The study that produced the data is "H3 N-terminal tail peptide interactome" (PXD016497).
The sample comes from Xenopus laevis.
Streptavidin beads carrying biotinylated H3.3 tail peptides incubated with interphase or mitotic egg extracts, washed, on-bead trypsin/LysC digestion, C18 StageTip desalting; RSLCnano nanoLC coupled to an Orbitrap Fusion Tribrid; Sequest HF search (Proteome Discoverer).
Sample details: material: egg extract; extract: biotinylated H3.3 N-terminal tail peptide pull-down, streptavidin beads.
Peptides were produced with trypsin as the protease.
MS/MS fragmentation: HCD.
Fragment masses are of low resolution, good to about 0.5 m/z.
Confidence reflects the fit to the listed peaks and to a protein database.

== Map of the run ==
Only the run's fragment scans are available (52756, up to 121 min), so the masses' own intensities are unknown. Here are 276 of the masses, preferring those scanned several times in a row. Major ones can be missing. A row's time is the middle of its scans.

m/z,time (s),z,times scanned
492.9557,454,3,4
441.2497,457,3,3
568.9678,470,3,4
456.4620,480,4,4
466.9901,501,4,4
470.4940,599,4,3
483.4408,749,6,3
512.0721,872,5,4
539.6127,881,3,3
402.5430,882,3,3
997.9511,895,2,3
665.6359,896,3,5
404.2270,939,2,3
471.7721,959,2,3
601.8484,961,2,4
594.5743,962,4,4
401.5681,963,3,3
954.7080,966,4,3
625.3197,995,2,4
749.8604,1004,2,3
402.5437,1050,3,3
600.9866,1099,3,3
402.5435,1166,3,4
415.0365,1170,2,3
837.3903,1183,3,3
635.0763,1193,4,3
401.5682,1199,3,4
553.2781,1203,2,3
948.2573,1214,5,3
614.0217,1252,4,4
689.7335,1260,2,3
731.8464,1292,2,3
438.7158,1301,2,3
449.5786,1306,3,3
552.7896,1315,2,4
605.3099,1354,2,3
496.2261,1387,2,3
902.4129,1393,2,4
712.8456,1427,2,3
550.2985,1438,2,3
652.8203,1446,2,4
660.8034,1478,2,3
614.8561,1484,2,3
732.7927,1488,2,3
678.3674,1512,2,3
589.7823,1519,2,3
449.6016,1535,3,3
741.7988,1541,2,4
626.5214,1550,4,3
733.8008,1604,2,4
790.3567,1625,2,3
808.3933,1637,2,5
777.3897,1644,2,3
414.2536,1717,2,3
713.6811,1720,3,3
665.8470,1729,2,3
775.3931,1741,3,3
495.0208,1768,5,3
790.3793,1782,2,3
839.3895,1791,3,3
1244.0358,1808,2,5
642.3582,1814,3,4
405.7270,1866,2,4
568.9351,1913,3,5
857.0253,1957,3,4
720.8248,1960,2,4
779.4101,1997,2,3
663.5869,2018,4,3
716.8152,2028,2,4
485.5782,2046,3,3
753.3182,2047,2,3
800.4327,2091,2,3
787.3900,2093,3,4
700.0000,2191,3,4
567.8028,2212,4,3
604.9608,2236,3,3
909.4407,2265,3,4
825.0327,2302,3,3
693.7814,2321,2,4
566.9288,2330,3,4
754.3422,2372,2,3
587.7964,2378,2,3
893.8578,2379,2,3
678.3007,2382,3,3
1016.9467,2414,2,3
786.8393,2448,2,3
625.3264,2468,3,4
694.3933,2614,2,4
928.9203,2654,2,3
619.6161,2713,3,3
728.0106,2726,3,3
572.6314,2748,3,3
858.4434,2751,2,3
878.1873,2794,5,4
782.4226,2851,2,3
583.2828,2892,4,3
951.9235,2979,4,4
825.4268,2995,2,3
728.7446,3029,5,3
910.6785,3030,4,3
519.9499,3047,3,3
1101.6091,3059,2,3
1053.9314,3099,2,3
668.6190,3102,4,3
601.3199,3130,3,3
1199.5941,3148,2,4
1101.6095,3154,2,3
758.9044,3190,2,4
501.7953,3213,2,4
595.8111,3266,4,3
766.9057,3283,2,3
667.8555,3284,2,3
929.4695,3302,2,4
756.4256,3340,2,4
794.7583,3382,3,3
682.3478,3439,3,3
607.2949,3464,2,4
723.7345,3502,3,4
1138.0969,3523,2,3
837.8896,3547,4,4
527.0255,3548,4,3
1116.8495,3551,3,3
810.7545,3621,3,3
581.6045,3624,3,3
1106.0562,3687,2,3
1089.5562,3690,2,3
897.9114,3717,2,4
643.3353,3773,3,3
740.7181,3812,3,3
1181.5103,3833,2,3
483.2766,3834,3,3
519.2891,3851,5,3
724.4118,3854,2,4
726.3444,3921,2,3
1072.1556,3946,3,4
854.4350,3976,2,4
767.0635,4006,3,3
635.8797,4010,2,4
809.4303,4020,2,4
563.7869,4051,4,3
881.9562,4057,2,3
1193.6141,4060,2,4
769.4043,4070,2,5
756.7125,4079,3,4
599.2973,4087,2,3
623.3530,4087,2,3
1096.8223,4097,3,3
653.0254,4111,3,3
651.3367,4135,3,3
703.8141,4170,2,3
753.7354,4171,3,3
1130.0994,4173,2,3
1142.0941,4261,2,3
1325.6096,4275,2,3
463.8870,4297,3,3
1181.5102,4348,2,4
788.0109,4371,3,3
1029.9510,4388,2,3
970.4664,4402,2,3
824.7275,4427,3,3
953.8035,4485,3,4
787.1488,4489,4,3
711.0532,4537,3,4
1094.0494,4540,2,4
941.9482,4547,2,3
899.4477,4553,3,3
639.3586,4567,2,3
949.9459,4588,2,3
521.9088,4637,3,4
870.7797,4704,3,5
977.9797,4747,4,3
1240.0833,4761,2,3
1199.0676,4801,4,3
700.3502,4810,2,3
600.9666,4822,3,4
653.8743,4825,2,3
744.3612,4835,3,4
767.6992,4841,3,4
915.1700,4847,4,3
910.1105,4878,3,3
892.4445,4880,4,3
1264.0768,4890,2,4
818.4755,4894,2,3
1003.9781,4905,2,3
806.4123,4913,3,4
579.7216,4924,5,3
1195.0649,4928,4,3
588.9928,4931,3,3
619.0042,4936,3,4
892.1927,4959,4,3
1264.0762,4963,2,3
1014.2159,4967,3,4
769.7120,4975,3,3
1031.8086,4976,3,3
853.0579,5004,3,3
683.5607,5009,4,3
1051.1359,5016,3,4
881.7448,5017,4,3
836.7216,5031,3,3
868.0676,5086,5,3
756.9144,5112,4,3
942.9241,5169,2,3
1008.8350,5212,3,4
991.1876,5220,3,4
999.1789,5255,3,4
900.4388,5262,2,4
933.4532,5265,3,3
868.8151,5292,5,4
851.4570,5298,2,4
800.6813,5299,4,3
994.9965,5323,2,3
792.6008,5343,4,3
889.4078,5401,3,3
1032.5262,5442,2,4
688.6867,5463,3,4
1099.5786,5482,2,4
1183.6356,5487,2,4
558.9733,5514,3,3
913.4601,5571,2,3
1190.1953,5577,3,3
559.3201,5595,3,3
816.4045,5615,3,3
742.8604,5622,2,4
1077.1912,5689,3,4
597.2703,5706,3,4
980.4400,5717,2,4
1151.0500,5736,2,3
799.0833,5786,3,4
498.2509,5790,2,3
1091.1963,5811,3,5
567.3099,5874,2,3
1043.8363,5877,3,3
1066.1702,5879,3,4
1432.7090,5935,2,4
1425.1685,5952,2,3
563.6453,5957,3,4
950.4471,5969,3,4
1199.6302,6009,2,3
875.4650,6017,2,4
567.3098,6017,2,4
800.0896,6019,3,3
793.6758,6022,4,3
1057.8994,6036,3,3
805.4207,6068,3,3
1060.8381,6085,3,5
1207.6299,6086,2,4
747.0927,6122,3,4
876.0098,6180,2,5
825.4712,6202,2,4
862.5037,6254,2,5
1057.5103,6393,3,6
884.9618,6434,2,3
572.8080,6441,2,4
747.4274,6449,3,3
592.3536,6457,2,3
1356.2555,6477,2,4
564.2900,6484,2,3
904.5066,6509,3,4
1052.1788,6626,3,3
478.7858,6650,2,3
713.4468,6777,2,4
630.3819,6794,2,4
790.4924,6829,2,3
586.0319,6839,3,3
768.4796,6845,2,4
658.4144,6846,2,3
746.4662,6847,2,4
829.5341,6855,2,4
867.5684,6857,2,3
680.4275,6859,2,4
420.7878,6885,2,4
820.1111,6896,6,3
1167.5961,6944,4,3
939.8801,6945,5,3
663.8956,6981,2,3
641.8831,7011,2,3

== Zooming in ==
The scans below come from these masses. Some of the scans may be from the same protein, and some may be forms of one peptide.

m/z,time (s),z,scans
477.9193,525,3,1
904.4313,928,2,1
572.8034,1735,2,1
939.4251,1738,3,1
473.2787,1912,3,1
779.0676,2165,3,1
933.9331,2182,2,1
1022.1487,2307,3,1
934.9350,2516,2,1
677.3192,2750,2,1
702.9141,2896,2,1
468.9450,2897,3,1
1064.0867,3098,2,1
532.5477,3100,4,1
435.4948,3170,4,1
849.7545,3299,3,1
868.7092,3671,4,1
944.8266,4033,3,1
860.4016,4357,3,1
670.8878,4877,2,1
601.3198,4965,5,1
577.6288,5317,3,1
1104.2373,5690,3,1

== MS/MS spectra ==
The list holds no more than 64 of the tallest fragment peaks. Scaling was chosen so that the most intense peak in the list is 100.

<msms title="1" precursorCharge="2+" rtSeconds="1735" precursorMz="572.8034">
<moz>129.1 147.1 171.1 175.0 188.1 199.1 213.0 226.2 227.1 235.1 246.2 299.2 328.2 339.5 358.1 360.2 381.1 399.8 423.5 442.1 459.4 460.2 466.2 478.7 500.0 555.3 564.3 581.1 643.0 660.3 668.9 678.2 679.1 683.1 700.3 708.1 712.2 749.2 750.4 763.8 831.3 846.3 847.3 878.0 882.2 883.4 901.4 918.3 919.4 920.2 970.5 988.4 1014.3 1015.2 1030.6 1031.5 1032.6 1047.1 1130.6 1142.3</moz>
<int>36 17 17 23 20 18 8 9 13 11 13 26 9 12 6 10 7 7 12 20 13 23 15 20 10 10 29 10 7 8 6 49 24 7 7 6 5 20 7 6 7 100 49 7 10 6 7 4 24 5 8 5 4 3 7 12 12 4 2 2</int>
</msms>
First choice: IGQPAPDFTAK [secure, 99%]
Explained peaks: 129.1: y1-H2O | 147.1: y1 | 171.1: b2 | 299.2: b3 | 466.2: y4 | 581.1: y5 | 660.3: y6-H2O | 678.2: y6 | 679.1: y6 13C | 749.2: y7 | 750.4: y7 13C | 846.3: y8 | 847.3: y8 13C | 970.5: a10 | 1014.3: y10-NH3 | 1015.2: y10-NH3 13C | 1031.5: y10

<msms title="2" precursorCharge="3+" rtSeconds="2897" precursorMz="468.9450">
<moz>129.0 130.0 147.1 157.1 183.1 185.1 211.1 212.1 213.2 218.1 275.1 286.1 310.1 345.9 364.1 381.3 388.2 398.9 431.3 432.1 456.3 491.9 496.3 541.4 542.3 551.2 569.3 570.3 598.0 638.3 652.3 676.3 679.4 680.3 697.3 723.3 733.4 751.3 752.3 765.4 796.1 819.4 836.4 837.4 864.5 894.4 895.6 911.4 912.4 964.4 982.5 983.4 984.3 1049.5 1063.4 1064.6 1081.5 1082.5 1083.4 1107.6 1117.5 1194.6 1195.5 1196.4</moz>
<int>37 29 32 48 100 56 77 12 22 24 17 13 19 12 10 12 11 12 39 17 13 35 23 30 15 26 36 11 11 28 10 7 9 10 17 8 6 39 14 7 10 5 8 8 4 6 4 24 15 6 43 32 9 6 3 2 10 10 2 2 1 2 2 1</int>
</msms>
First choice: IPLVADVQHTIAK [secure, 99%]
Explained peaks: 129.0: y1-H2O | 147.1: y1 | 183.1: a2 | 211.1: b2 | 218.1: y2 | 345.9: b7-H2O²⁺ | 398.9: y7²⁺ or y11³⁺ | 431.3: y12³⁺ | 456.3: y8²⁺ | 491.9: y9²⁺ | 541.4: y10²⁺ | 551.2: y5-H2O | 569.3: y5 | 570.3: y5 13C | 598.0: y11²⁺ | 680.3: y6-NH3 | 697.3: y6 | 819.4: b8-NH3 | 836.4: b8 | 894.4: y8-NH3 | 911.4: y8 | 912.4: y8 13C | 964.4: y9-H2O | 982.5: y9 | 983.4: y9 13C | 1081.5: y10 | 1194.6: y11 | 1195.5: y11 13C

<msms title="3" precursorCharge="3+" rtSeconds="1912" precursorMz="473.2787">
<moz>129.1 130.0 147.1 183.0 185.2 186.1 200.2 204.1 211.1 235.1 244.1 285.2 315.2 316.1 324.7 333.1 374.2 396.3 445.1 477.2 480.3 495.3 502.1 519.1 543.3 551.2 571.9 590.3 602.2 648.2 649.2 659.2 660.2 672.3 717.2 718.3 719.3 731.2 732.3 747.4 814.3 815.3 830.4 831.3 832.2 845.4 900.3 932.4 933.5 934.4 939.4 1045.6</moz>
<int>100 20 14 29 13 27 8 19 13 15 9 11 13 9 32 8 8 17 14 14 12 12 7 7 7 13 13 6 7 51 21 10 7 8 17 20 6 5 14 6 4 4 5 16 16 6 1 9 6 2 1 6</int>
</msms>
First choice: KFPLGKVPAFEGK [secure, 99%]
Explained peaks: 129.1: y1-H2O | 147.1: y1 | 186.1: y2-H2O | 204.1: y2 | 244.1: b4²⁺ | 315.2: y3-H2O | 324.7: y6²⁺ | 333.1: y3 | 374.2: y7²⁺ | 480.3: y4 | 551.2: y5 | 571.9: y11²⁺ | 648.2: y6 | 649.2: y6 13C | 747.4: y7 | 932.4: y9 | 933.5: y9 13C | 1045.6: y10

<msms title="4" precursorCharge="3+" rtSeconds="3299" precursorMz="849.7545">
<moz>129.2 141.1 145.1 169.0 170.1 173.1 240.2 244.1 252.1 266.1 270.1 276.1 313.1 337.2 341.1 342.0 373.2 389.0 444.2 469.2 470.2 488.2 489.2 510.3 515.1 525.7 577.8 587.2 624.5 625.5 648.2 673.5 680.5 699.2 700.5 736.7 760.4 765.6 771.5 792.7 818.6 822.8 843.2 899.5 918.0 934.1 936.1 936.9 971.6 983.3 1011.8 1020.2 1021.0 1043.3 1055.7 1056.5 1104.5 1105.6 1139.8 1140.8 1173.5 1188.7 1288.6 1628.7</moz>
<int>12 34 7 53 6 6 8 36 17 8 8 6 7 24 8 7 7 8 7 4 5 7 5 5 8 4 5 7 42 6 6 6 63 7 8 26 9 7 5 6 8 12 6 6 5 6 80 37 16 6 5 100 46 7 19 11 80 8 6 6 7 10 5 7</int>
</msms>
First choice: ATPAPAPAPEDELDESEKALAAEPK [secure, 99%]
Explained peaks: 129.2: y1-H2O | 145.1: a2 | 173.1: b2 | 244.1: y2 | 252.1: b3-H2O | 270.1: b3 | 313.1: a4 | 341.1: b4 | 373.2: y3 | 444.2: y4 | 515.1: y5 | 624.5: y17³⁺ | 648.2: y18³⁺ | 680.5: y19³⁺ | 699.2: y7 | 736.7: y21³⁺ | 760.4: y22³⁺ | 765.6: y14²⁺ | 792.7: y23³⁺ | 822.8: y15²⁺ | 936.1: y17²⁺ | 971.6: y18²⁺ | 1020.2: y19²⁺ | 1055.7: y20²⁺ | 1104.5: y21²⁺ | 1139.8: y22²⁺

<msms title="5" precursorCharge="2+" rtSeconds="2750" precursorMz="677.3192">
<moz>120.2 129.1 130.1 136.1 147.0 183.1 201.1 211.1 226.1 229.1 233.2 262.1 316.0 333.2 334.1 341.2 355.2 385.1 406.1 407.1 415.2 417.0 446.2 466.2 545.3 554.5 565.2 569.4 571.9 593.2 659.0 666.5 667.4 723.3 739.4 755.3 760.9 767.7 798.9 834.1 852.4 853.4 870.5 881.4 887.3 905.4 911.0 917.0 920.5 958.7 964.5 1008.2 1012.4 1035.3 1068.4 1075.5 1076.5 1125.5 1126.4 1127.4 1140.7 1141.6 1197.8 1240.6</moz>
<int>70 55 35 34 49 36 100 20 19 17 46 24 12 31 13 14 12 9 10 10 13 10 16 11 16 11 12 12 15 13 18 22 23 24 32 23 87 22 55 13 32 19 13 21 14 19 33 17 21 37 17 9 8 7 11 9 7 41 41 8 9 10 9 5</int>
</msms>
First choice: EVGSEGEGYLWK [secure, 99%]
Explained peaks: 129.1: y1-H2O | 136.1: imm Y | 147.0: y1 | 201.1: a2 | 211.1: b2-H2O | 229.1: b2 | 333.2: y2 | 355.2: b4-H2O | 446.2: y3 | 852.4: y7 | 853.4: y7 13C | 1068.4: y9 | 1125.5: y10

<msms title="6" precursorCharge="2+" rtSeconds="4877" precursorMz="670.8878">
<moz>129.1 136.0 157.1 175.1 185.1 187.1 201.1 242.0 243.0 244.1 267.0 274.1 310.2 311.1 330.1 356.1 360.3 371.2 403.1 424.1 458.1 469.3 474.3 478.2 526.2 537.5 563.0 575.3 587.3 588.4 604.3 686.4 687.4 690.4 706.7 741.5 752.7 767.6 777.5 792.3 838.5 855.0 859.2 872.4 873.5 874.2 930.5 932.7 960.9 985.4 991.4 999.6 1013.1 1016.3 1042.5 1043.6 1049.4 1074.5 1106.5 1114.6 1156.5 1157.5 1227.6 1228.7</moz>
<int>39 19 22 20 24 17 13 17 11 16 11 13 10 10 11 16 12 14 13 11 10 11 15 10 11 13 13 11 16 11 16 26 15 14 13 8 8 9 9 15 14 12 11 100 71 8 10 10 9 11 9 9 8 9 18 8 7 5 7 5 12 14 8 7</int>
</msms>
First choice: IANGIWVLAEVR [secure, 99%]
Explained peaks: 157.1: a2 or y1-H2O | 175.1: y1 | 185.1: b2 | 274.1: y2 | 356.1: b4 | 403.1: y3 | 469.3: b5 | 474.3: y4 | 587.3: y5 | 686.4: y6 | 687.4: y6 13C | 872.4: y7 | 873.5: y7 13C | 985.4: y8 | 1042.5: y9 | 1043.6: y9 13C | 1049.4: b10-H2O | 1156.5: y10 | 1227.6: y11 | 1228.7: y11 13C

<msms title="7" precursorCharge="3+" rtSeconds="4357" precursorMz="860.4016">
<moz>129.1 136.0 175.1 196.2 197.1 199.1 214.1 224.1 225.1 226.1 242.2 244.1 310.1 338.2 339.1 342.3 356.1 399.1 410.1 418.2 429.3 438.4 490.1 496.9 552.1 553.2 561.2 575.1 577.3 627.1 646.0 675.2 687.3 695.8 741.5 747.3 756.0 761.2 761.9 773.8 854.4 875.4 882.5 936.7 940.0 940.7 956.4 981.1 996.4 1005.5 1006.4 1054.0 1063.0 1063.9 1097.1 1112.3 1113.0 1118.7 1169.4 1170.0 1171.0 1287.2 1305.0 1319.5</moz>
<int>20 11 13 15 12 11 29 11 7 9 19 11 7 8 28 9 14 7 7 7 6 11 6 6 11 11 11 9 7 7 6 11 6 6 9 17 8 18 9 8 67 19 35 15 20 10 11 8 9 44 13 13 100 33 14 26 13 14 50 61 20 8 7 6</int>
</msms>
First choice: QLNVDMDLERMETEQGEAFAPR [secure, 99%]
Explained peaks: 175.1: y1 | 214.1: a2 | 224.1: b2-H2O | 242.2: b2 | 338.2: b3-H2O | 339.1: b3-NH3 | 356.1: b3 | 438.4: y8²⁺ or b4-NH3 | 490.1: y4 | 553.2: b5-NH3 or y10²⁺ | 561.2: y5 | 627.1: y16³⁺ | 747.3: y7 | 761.2: y13²⁺ | 854.4: p-H2O³⁺ | 875.4: y8 | 882.5: y15²⁺ | 940.0: y16²⁺ | 996.4: y17-H2O²⁺ | 1005.5: y17²⁺ | 1054.0: y18-H2O²⁺ | 1063.0: y18²⁺ | 1112.3: y19²⁺ | 1169.4: y20²⁺

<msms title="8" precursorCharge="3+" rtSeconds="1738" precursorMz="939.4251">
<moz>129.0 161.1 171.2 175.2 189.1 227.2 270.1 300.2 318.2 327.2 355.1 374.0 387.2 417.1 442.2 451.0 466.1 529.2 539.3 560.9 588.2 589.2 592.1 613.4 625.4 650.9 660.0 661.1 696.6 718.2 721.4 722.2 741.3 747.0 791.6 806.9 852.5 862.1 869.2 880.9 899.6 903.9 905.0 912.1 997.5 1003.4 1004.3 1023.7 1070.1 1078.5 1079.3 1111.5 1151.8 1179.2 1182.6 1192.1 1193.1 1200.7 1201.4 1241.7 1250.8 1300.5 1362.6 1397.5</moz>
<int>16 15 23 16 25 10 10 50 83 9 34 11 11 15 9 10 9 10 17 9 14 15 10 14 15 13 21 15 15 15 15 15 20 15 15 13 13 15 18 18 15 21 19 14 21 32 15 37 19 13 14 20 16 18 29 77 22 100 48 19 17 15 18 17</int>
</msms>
First choice: TSEVPEQPAHDEVNTANQESSTFGNK [secure, 98%]
Explained peaks: 161.1: a2 | 171.2: b2-H2O | 189.1: b2 | 300.2: y3-H2O | 318.2: y3 or b3 | 327.2: y6²⁺ | 417.1: b4 | 539.3: b10²⁺ | 625.4: b6-H2O | 862.1: y16-H2O²⁺ | 997.5: y9 | 1023.7: y19²⁺ | 1078.5: y20-H2O²⁺ | 1111.5: y10 | 1182.6: y11 | 1200.7: y22²⁺ | 1397.5: y13

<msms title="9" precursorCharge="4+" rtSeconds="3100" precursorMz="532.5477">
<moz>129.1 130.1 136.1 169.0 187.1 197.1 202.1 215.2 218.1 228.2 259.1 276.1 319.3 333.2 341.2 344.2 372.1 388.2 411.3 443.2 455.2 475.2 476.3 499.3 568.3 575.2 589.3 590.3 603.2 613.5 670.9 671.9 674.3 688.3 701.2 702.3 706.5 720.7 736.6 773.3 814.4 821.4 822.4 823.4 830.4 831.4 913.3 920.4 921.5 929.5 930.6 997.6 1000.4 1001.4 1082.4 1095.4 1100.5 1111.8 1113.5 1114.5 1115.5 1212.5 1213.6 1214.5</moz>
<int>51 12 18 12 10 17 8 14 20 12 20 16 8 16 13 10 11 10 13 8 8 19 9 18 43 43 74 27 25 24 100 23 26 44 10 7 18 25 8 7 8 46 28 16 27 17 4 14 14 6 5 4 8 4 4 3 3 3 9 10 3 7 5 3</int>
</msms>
First choice: KVIGELGGKDLDDVVNSGLAK [secure, 99%]
Explained peaks: 129.1: y1-H2O | 218.1: y2 | 228.2: b2 | 333.2: b10³⁺ | 341.2: b3 | 388.2: y4 | 475.2: y5 | 499.3: b10²⁺ or a5 | 589.3: y6 | 590.3: y6 13C | 613.5: b12²⁺ | 670.9: b13²⁺ | 688.3: y7 | 720.7: b14²⁺ | 997.6: b10 | 1000.4: y20²⁺ or y10-NH3

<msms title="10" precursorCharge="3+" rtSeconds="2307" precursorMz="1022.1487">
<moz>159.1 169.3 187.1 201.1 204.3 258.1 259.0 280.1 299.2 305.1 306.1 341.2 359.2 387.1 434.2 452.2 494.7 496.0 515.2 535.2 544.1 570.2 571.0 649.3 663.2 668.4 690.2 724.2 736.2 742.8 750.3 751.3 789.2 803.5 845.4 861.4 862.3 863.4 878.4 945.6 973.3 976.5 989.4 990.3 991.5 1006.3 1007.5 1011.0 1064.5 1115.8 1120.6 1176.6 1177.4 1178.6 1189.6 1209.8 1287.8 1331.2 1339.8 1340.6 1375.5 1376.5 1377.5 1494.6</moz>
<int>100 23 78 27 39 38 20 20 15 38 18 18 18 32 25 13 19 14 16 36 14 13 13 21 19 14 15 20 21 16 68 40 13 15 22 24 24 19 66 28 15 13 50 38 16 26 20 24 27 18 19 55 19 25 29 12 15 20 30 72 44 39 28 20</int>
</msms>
First choice: SVAEPENPDHVAEPVTSEGLQQSQTETGK [secure, 99%]
Explained peaks: 159.1: a2 | 187.1: b2 | 204.3: y2 | 258.1: b3 | 305.1: y3 | 359.2: a4 | 387.1: b4 | 434.2: y4 | 535.2: y5 | 663.2: y6 | 750.3: y7 | 751.3: y7 13C | 845.4: y16²⁺ | 861.4: y8-NH3 or y24³⁺ | 878.4: y8 | 945.6: y18²⁺ | 973.3: b19²⁺ | 989.4: y9-NH3 | 990.3: y9-NH3 13C | 1176.6: y11 | 1177.4: y11 13C | 1339.8: y25²⁺ | 1375.5: b13 | 1376.5: b13 13C

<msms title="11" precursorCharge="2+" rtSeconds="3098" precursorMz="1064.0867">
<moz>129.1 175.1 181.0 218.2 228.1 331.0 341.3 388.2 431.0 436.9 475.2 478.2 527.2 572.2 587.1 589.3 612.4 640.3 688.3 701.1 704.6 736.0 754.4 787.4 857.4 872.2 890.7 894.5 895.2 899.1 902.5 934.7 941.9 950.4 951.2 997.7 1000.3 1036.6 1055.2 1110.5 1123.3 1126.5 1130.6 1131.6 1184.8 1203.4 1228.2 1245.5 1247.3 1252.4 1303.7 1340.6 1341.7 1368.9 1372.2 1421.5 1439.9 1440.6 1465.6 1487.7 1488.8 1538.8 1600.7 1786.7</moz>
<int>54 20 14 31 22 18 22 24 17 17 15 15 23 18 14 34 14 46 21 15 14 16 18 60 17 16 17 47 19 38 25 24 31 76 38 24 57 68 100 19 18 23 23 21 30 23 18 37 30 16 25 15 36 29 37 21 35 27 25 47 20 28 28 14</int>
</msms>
The same neutral mass as scan 9, in a different charge state and at about the same time. The peaks in common include scan 9's b2, b3, b10, y2, y4, y5, y6 and y7.
First choice: KVIGELGGKDLDDVVNSGLAK [secure, 99%]
Explained peaks: 129.1: y1-H2O | 218.2: y2 | 228.1: b2 | 331.0: y3 | 341.3: b3 | 388.2: y4 | 475.2: y5 | 527.2: b5 | 572.2: y6-NH3 | 589.3: y6 | 612.4: a6 | 640.3: b6 | 688.3: y7 | 754.4: b8 | 787.4: y8 | 899.1: b18²⁺ | 902.5: y9 | 950.4: y19²⁺ | 997.7: b10 | 1000.3: y20²⁺ | 1055.2: p-H2O²⁺ | 1110.5: b11 | 1130.6: y11 | 1131.6: y11 13C | 1245.5: y12 | 1340.6: b13 | 1439.9: b14 | 1487.7: y15 | 1488.8: y15 13C | 1538.8: b15 | 1600.7: y16 | 1786.7: y18

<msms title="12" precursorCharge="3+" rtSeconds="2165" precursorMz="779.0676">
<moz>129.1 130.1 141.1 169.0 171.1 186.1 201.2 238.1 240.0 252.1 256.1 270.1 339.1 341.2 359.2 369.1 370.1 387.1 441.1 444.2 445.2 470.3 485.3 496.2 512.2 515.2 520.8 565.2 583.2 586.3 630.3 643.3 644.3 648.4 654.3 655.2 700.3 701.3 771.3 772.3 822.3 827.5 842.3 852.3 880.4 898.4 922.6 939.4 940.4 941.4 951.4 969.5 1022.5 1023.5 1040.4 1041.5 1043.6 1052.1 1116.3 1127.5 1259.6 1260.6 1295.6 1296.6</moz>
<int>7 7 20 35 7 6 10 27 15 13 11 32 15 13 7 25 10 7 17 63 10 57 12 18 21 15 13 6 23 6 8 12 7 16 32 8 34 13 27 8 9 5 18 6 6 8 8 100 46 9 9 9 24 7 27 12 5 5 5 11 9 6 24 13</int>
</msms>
First choice: LSSVPSGGAAAAAPASTPAAGGAAPAEK [secure, 99%]
Explained peaks: 129.1: y1-H2O | 130.1: y1-NH3 | 201.2: b2 | 270.1: b3-H2O | 359.2: a4 | 369.1: b4-H2O | 387.1: b4 | 444.2: y4 | 445.2: y4 13C | 470.3: y11²⁺ | 485.3: b12²⁺ | 515.2: y5 | 520.8: y12²⁺ or b13²⁺ | 586.3: y6 | 643.3: y7 | 648.4: y15²⁺ or b16²⁺ | 700.3: y8 | 701.3: y8 13C | 771.3: y9 | 772.3: y9 13C | 827.5: b10 | 842.3: y10 | 880.4: b11-H2O | 898.4: b11 | 939.4: y11 | 940.4: y11 13C | 951.4: b12-H2O | 969.5: b12 | 1022.5: b13-H2O or y12-H2O | 1040.4: y12 or b13 | 1127.5: y13 | 1295.6: y15 or b16

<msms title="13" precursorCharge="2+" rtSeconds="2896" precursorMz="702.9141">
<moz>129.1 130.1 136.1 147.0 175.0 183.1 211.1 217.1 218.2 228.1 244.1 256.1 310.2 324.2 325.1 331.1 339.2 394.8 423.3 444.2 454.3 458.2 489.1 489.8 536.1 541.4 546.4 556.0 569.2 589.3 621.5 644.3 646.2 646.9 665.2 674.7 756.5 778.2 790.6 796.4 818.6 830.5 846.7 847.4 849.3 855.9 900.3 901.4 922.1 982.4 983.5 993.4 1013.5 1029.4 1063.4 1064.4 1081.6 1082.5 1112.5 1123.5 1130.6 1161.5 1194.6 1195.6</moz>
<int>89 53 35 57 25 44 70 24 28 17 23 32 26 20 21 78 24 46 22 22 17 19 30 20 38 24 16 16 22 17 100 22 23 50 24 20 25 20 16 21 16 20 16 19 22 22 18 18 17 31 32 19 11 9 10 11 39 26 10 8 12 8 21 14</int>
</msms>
The same neutral mass as scan 2, at another charge and at about the same time. Recurring here: scan 2's b2, y1, y2, y5, y9, y10, y10²⁺ and y11.
First choice: IPLVADVQHTIAK [secure, 99%]
Explained peaks: 129.1: y1-H2O | 147.0: y1 | 183.1: a2 | 211.1: b2 | 218.2: y2 | 324.2: b3 | 331.1: y3 | 423.3: b4 | 541.4: y10²⁺ | 569.2: y5 | 646.9: y12²⁺ | 796.4: y7 | 982.4: y9 | 1081.6: y10 | 1082.5: y10 13C | 1194.6: y11 | 1195.6: y11 13C

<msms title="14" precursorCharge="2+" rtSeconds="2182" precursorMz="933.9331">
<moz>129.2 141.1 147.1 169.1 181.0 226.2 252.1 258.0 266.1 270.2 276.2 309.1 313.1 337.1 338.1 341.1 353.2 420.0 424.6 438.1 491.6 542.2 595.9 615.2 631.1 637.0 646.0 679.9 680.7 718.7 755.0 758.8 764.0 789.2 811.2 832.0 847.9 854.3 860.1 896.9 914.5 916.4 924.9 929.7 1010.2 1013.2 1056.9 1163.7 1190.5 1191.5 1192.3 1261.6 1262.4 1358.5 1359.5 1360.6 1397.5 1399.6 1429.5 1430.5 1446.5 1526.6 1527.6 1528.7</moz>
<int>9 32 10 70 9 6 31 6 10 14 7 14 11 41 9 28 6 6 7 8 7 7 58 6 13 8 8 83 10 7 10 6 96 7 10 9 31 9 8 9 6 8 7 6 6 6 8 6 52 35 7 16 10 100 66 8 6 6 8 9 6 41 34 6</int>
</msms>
Against scan 4, the neutral mass is about 680.39 Da lighter. Shared peaks include scan 4's b3 and b4. Moved by the same mass, divided by the ion's charge: that scan's y17²⁺ to 595.9 (y10²⁺ here), y18²⁺ to 631.1 (y11²⁺ here), y19²⁺ to 679.9 (y12²⁺ here), y21²⁺ to 764.0 (y14²⁺ here).
First choice: ATPAPAPAPEDELDESEK [secure, 99%]
Explained peaks: 129.2: y1-H2O | 147.1: y1 | 252.1: b3-H2O | 258.0: y2-H2O | 270.2: b3 | 276.2: y2 | 313.1: a4 | 341.1: b4 | 420.0: b5-H2O | 438.1: b5 | 595.9: y10²⁺ | 631.1: y11²⁺ | 679.9: y12²⁺ | 755.0: y14-H2O²⁺ | 764.0: y14²⁺ | 847.9: y16²⁺ | 924.9: p-H2O²⁺ | 1190.5: y10 | 1191.5: y10 13C | 1261.6: y11 | 1262.4: y11 13C | 1358.5: y12 | 1359.5: y12 13C | 1429.5: y13 | 1430.5: y13 13C | 1526.6: y14 | 1527.6: y14 13C

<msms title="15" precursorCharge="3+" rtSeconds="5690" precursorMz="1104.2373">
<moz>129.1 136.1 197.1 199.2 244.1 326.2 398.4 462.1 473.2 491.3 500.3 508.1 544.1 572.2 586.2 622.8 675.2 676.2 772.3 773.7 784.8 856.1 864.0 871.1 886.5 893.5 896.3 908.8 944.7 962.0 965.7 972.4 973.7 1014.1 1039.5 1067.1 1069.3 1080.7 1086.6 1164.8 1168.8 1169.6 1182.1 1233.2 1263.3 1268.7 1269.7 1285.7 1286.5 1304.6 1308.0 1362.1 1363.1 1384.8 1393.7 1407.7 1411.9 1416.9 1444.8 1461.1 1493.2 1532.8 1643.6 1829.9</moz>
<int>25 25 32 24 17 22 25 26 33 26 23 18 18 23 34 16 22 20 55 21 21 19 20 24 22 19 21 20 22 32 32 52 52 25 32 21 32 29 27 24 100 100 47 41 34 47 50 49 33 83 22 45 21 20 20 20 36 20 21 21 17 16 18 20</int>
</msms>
First choice: VPEYTIAAEPSEGHPSFLVAEISLPNVTSVR as its M+1 isotope [outside chance, 35%]; VPEYTIAAEPSEGHPSFLVAEISLPN[+0.9840]VTSVR [outside chance, 5%]; something unlisted [uncertain, 60%]
Explained peaks, taking the likeliest candidate: 136.1: imm Y | 197.1: b2 | 326.2: b3 | 462.1: y4 | 544.1: y5-NH3 | 572.2: b5-H2O | 675.2: y6 | 772.3: y7 | 972.4: y9 | 1039.5: b20-H2O²⁺ | 1168.8: y22²⁺ | 1169.6: b22²⁺ | 1233.2: y23²⁺ | 1268.7: y24²⁺ | 1269.7: b24²⁺ | 1285.7: y12 | 1286.5: y12 13C | 1304.6: y25²⁺ | 1384.8: y13 | 1493.2: y28²⁺

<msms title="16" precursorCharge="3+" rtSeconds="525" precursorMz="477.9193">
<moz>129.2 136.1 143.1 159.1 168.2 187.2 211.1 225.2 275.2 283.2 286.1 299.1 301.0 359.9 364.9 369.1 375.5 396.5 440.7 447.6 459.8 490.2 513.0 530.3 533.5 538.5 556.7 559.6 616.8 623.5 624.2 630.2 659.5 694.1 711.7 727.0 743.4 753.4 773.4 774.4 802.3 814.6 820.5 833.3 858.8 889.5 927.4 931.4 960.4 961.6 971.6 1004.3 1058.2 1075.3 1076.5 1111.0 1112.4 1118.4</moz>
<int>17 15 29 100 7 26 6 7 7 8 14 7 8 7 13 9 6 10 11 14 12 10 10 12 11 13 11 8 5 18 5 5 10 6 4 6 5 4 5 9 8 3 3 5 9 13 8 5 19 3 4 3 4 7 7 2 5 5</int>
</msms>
First choice: SVGIDADDERVKK [secure, 99%]
Explained peaks: 129.2: y1-H2O | 159.1: a2 | 187.2: b2 | 275.2: y2 | 530.3: y4 | 538.5: y9²⁺ | 623.5: y11²⁺ | 659.5: y5 | 773.4: b8 | 774.4: y6 | 889.5: y7 | 960.4: y8 | 1075.3: y9

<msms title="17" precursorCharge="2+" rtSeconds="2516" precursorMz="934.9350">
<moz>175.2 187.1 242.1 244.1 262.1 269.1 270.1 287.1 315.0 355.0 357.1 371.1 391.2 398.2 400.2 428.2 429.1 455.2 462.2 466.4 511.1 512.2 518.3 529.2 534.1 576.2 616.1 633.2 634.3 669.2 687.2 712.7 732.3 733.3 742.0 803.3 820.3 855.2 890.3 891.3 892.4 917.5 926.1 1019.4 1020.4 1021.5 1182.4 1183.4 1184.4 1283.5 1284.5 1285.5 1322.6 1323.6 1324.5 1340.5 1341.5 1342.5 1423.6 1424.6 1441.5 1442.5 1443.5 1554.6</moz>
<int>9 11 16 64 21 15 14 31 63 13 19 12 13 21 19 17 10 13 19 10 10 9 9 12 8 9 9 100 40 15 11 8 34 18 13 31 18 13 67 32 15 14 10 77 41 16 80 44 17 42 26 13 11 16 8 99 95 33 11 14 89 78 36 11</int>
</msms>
First choice: no reliable match

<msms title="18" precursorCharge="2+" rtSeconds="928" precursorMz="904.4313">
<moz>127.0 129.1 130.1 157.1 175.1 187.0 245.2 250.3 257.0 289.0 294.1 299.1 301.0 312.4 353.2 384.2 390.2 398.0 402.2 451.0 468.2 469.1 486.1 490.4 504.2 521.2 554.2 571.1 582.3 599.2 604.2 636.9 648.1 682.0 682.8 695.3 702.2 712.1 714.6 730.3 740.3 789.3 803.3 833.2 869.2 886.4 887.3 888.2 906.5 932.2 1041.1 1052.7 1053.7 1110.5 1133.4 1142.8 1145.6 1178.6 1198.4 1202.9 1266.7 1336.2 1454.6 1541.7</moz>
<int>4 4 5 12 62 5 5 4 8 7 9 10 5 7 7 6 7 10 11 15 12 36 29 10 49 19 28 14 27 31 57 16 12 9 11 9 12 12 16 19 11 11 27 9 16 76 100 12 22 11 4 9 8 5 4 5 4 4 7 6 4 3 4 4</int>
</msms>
First choice: no reliable match

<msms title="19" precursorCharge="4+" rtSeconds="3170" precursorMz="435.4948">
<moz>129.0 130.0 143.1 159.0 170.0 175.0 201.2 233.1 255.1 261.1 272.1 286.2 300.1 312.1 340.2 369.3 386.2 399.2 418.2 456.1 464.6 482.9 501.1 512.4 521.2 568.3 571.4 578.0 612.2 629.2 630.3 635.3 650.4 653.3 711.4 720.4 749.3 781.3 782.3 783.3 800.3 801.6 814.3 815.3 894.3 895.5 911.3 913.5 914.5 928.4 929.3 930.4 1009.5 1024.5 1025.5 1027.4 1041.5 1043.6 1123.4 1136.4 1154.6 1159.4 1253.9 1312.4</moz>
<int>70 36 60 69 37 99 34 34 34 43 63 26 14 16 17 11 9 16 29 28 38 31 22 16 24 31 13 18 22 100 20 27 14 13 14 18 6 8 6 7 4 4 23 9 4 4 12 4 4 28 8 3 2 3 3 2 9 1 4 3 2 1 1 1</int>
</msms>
First choice: not identified

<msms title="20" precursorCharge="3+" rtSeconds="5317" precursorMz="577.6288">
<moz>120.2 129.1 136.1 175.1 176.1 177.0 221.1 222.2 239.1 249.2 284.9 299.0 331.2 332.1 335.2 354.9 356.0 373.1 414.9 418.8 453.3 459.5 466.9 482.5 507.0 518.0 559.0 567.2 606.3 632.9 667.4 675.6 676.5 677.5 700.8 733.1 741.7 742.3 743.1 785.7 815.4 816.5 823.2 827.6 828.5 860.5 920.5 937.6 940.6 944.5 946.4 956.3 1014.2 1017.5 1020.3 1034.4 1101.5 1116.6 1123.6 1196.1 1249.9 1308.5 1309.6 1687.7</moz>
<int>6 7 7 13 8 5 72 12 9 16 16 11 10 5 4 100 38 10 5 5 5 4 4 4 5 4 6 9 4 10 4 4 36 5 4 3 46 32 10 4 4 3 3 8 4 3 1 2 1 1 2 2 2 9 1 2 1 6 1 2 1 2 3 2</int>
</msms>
First choice: TFMSMVANLLYERR [secure, 99%]
Explained peaks: 120.2: imm F | 136.1: imm Y | 175.1: y1 | 221.1: a2 | 249.2: b2 | 331.2: y2 | 482.5: y7²⁺ | 518.0: y8²⁺ | 567.2: y9²⁺ | 606.3: y4-NH3 | 632.9: y10²⁺ | 667.4: y11-H2O²⁺ | 676.5: y11²⁺ | 700.8: b12²⁺ | 741.7: y12²⁺ | 815.4: y13²⁺ | 946.4: y7-NH3 | 1017.5: y8-NH3 | 1116.6: y9-NH3

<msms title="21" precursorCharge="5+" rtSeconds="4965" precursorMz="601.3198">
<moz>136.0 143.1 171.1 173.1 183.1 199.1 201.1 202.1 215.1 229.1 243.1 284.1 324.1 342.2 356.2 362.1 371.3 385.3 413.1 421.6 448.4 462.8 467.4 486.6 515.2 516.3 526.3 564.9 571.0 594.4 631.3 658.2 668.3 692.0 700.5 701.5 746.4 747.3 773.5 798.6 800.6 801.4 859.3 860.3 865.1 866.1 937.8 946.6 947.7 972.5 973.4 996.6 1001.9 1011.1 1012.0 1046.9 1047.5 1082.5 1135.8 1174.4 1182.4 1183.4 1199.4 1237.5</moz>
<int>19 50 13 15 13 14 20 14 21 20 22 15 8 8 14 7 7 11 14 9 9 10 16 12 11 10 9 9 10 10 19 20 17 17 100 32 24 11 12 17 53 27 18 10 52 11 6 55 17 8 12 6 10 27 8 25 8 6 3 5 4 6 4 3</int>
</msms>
First choice: GLIEIISNAAEYESIPIRHHEDNLLR [secure, 99%]
Explained peaks: 136.0: imm Y | 143.1: a2 | 171.1: b2 | 284.1: b3 | 413.1: b4 | 515.2: y4 | 526.3: b5 | 700.5: y11²⁺ | 746.4: b14²⁺ | 800.6: y13²⁺ | 865.1: y14²⁺ | 946.6: y15²⁺ | 1011.1: y16²⁺ | 1046.9: y17²⁺ | 1082.5: y18²⁺ | 1182.4: y20²⁺

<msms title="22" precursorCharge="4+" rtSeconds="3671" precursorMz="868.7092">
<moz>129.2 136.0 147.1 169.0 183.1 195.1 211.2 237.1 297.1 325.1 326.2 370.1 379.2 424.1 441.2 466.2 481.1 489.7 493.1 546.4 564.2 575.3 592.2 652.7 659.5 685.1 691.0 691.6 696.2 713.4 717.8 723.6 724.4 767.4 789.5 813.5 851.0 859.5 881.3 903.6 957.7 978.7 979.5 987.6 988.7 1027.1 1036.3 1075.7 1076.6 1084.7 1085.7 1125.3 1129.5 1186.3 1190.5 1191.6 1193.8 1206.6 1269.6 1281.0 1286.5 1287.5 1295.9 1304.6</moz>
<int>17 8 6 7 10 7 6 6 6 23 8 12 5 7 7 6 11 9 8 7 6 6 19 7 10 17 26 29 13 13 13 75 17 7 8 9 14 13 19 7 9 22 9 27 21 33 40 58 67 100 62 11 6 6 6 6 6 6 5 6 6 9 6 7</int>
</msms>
First choice: QSGPQSQPAPLNVPPPAAPVLGTIN[+0.9840]DENRRPPR [outside chance, 15%]; QSGPQSQPAPLNVPPPAAPVLGTINDEN[+0.9840]RRPPR [outside chance, 15%]; something unlisted [favoured, 70%]
Same sequence; the site is what is uncertain.
Explained peaks, taking the likeliest candidate: 370.1: b4 | 489.7: b10²⁺ | 685.1: y11²⁺ or y19-H2O³⁺ | 696.2: b7-NH3 | 713.4: b7 | 723.6: y20³⁺ | 789.5: b16-H2O²⁺ | 881.3: b9 | 903.6: y16²⁺ | 978.7: y18-H2O²⁺ or b10 | 987.6: y18²⁺ | 1027.1: y19-H2O²⁺ | 1036.3: y19²⁺ | 1075.7: y20-H2O²⁺ | 1084.7: y20²⁺ | 1125.3: y21-H2O²⁺ | 1304.6: b13

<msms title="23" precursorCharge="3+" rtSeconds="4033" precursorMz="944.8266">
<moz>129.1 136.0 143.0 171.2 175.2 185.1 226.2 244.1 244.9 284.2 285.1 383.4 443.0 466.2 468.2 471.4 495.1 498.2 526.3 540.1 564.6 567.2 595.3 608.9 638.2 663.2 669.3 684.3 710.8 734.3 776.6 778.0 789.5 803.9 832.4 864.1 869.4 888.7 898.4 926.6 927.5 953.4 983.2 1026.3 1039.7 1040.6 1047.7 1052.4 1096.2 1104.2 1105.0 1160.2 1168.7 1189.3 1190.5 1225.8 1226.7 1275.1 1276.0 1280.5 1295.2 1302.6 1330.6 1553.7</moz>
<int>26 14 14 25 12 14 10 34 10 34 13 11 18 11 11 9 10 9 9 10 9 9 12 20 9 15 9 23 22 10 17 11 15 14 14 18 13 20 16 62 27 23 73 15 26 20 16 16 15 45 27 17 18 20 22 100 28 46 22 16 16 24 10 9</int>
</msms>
First choice: GILVNEEILGNQIHLHVTQEEYGAR [secure, 99%]
Explained peaks: 136.0: imm Y | 171.2: b2 | 175.2: y1 | 284.2: b3 | 466.2: y4 | 595.3: y5 | 898.4: y15²⁺ | 926.6: y16²⁺ | 953.4: y8 | 983.2: y17²⁺ | 1039.7: y18²⁺ | 1052.4: y9 | 1104.2: y19²⁺ | 1168.7: y20²⁺ | 1225.8: y21²⁺ | 1275.1: y22²⁺ | 1280.5: b12 | 1302.6: y11

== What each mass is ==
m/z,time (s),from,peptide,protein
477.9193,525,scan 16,SVGIDADDERVKK,rplp2l.S
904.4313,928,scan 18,unknown,-
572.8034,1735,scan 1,IGQPAPDFTAK,a variant or close relative of prdx1.S
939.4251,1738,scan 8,TSEVPEQPAHDEVNTANQESSTFGNK,MGC86492 protein (Q66IN5)
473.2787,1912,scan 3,KFPLGKVPAFEGK,eef1g-a
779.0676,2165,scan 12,LSSVPSGGAAAAAPASTPAAGGAAPAEK,rplp2l.S
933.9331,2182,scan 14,ATPAPAPAPEDELDESEK,a variant or close relative of eef1g-a
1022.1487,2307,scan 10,SVAEPENPDHVAEPVTSEGLQQSQTETGK,MGC86492 protein (Q66IN5)
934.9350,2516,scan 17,unknown,-
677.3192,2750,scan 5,EVGSEGEGYLWK,eif2b5.S
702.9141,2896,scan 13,IPLVADVQHTIAK,prdx1.S
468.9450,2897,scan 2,IPLVADVQHTIAK,prdx1.S
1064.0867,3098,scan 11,KVIGELGGKDLDDVVNSGLAK,rplp2l.S
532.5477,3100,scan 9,KVIGELGGKDLDDVVNSGLAK,rplp2l.S
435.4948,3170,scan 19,unknown,-
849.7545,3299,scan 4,ATPAPAPAPEDELDESEKALAAEPK,a variant or close relative of eef1g-a
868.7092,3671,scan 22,QSGPQSQPAPLNVPPPAAPVLGTIN[+0.9840]DENRRPPR (only a guess),"lsm14b-a, if the peptide is right"
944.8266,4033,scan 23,GILVNEEILGNQIHLHVTQEEYGAR,eif2b5.S
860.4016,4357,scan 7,QLNVDMDLERMETEQGEAFAPR,snrnp200.S
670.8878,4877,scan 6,IANGIWVLAEVR,a variant or close relative of ap2b1.L
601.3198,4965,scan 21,GLIEIISNAAEYESIPIRHHEDNLLR,snrnp200.S
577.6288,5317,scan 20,TFMSMVANLLYERR,psmb3.S
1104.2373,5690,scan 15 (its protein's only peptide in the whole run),VPEYTIAAEPSEGHPSFLVAEISLPNVTSVR as its M+1 isotope (only a guess),"pih1d1, if the peptide is right (rests on one peptide)"

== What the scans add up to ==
- Scans 1, 2 and 13: 2 peptides of thioredoxin-dependent peroxiredoxin (prdx1.S, Q6GQB3) or of its close relatives.
- Scans 3, 4 and 14: 3 peptides of Elongation factor 1-gamma-A (eef1g-a, P26642) or of its close relatives.
- Scans 5 and 23: 2 peptides of Translation initiation factor eIF2B subunit epsilon (eif2b5.S, A0A974CRK6). These scans cover residues 252-276 and 463-474 of its 697 residues.
- Scans 7 and 21: 2 peptides of U5 small nuclear ribonucleoprotein 200 kDa helicase (snrnp200.S, A0A1L8GS40). These scans cover residues 384-405 and 1843-1868 of its 2135 residues.
- Scans 8 and 10: 2 peptides of MGC86492 protein (XB5768883.L, Q66IN5). These scans cover residues 369-397 and 417-442 of its 644 residues.
- Scans 9, 11, 12 and 16: 3 peptides of Large ribosomal subunit protein P2 (rplp2l.S, A4FVF5). These scans cover residues 29-89 of its 111 residues.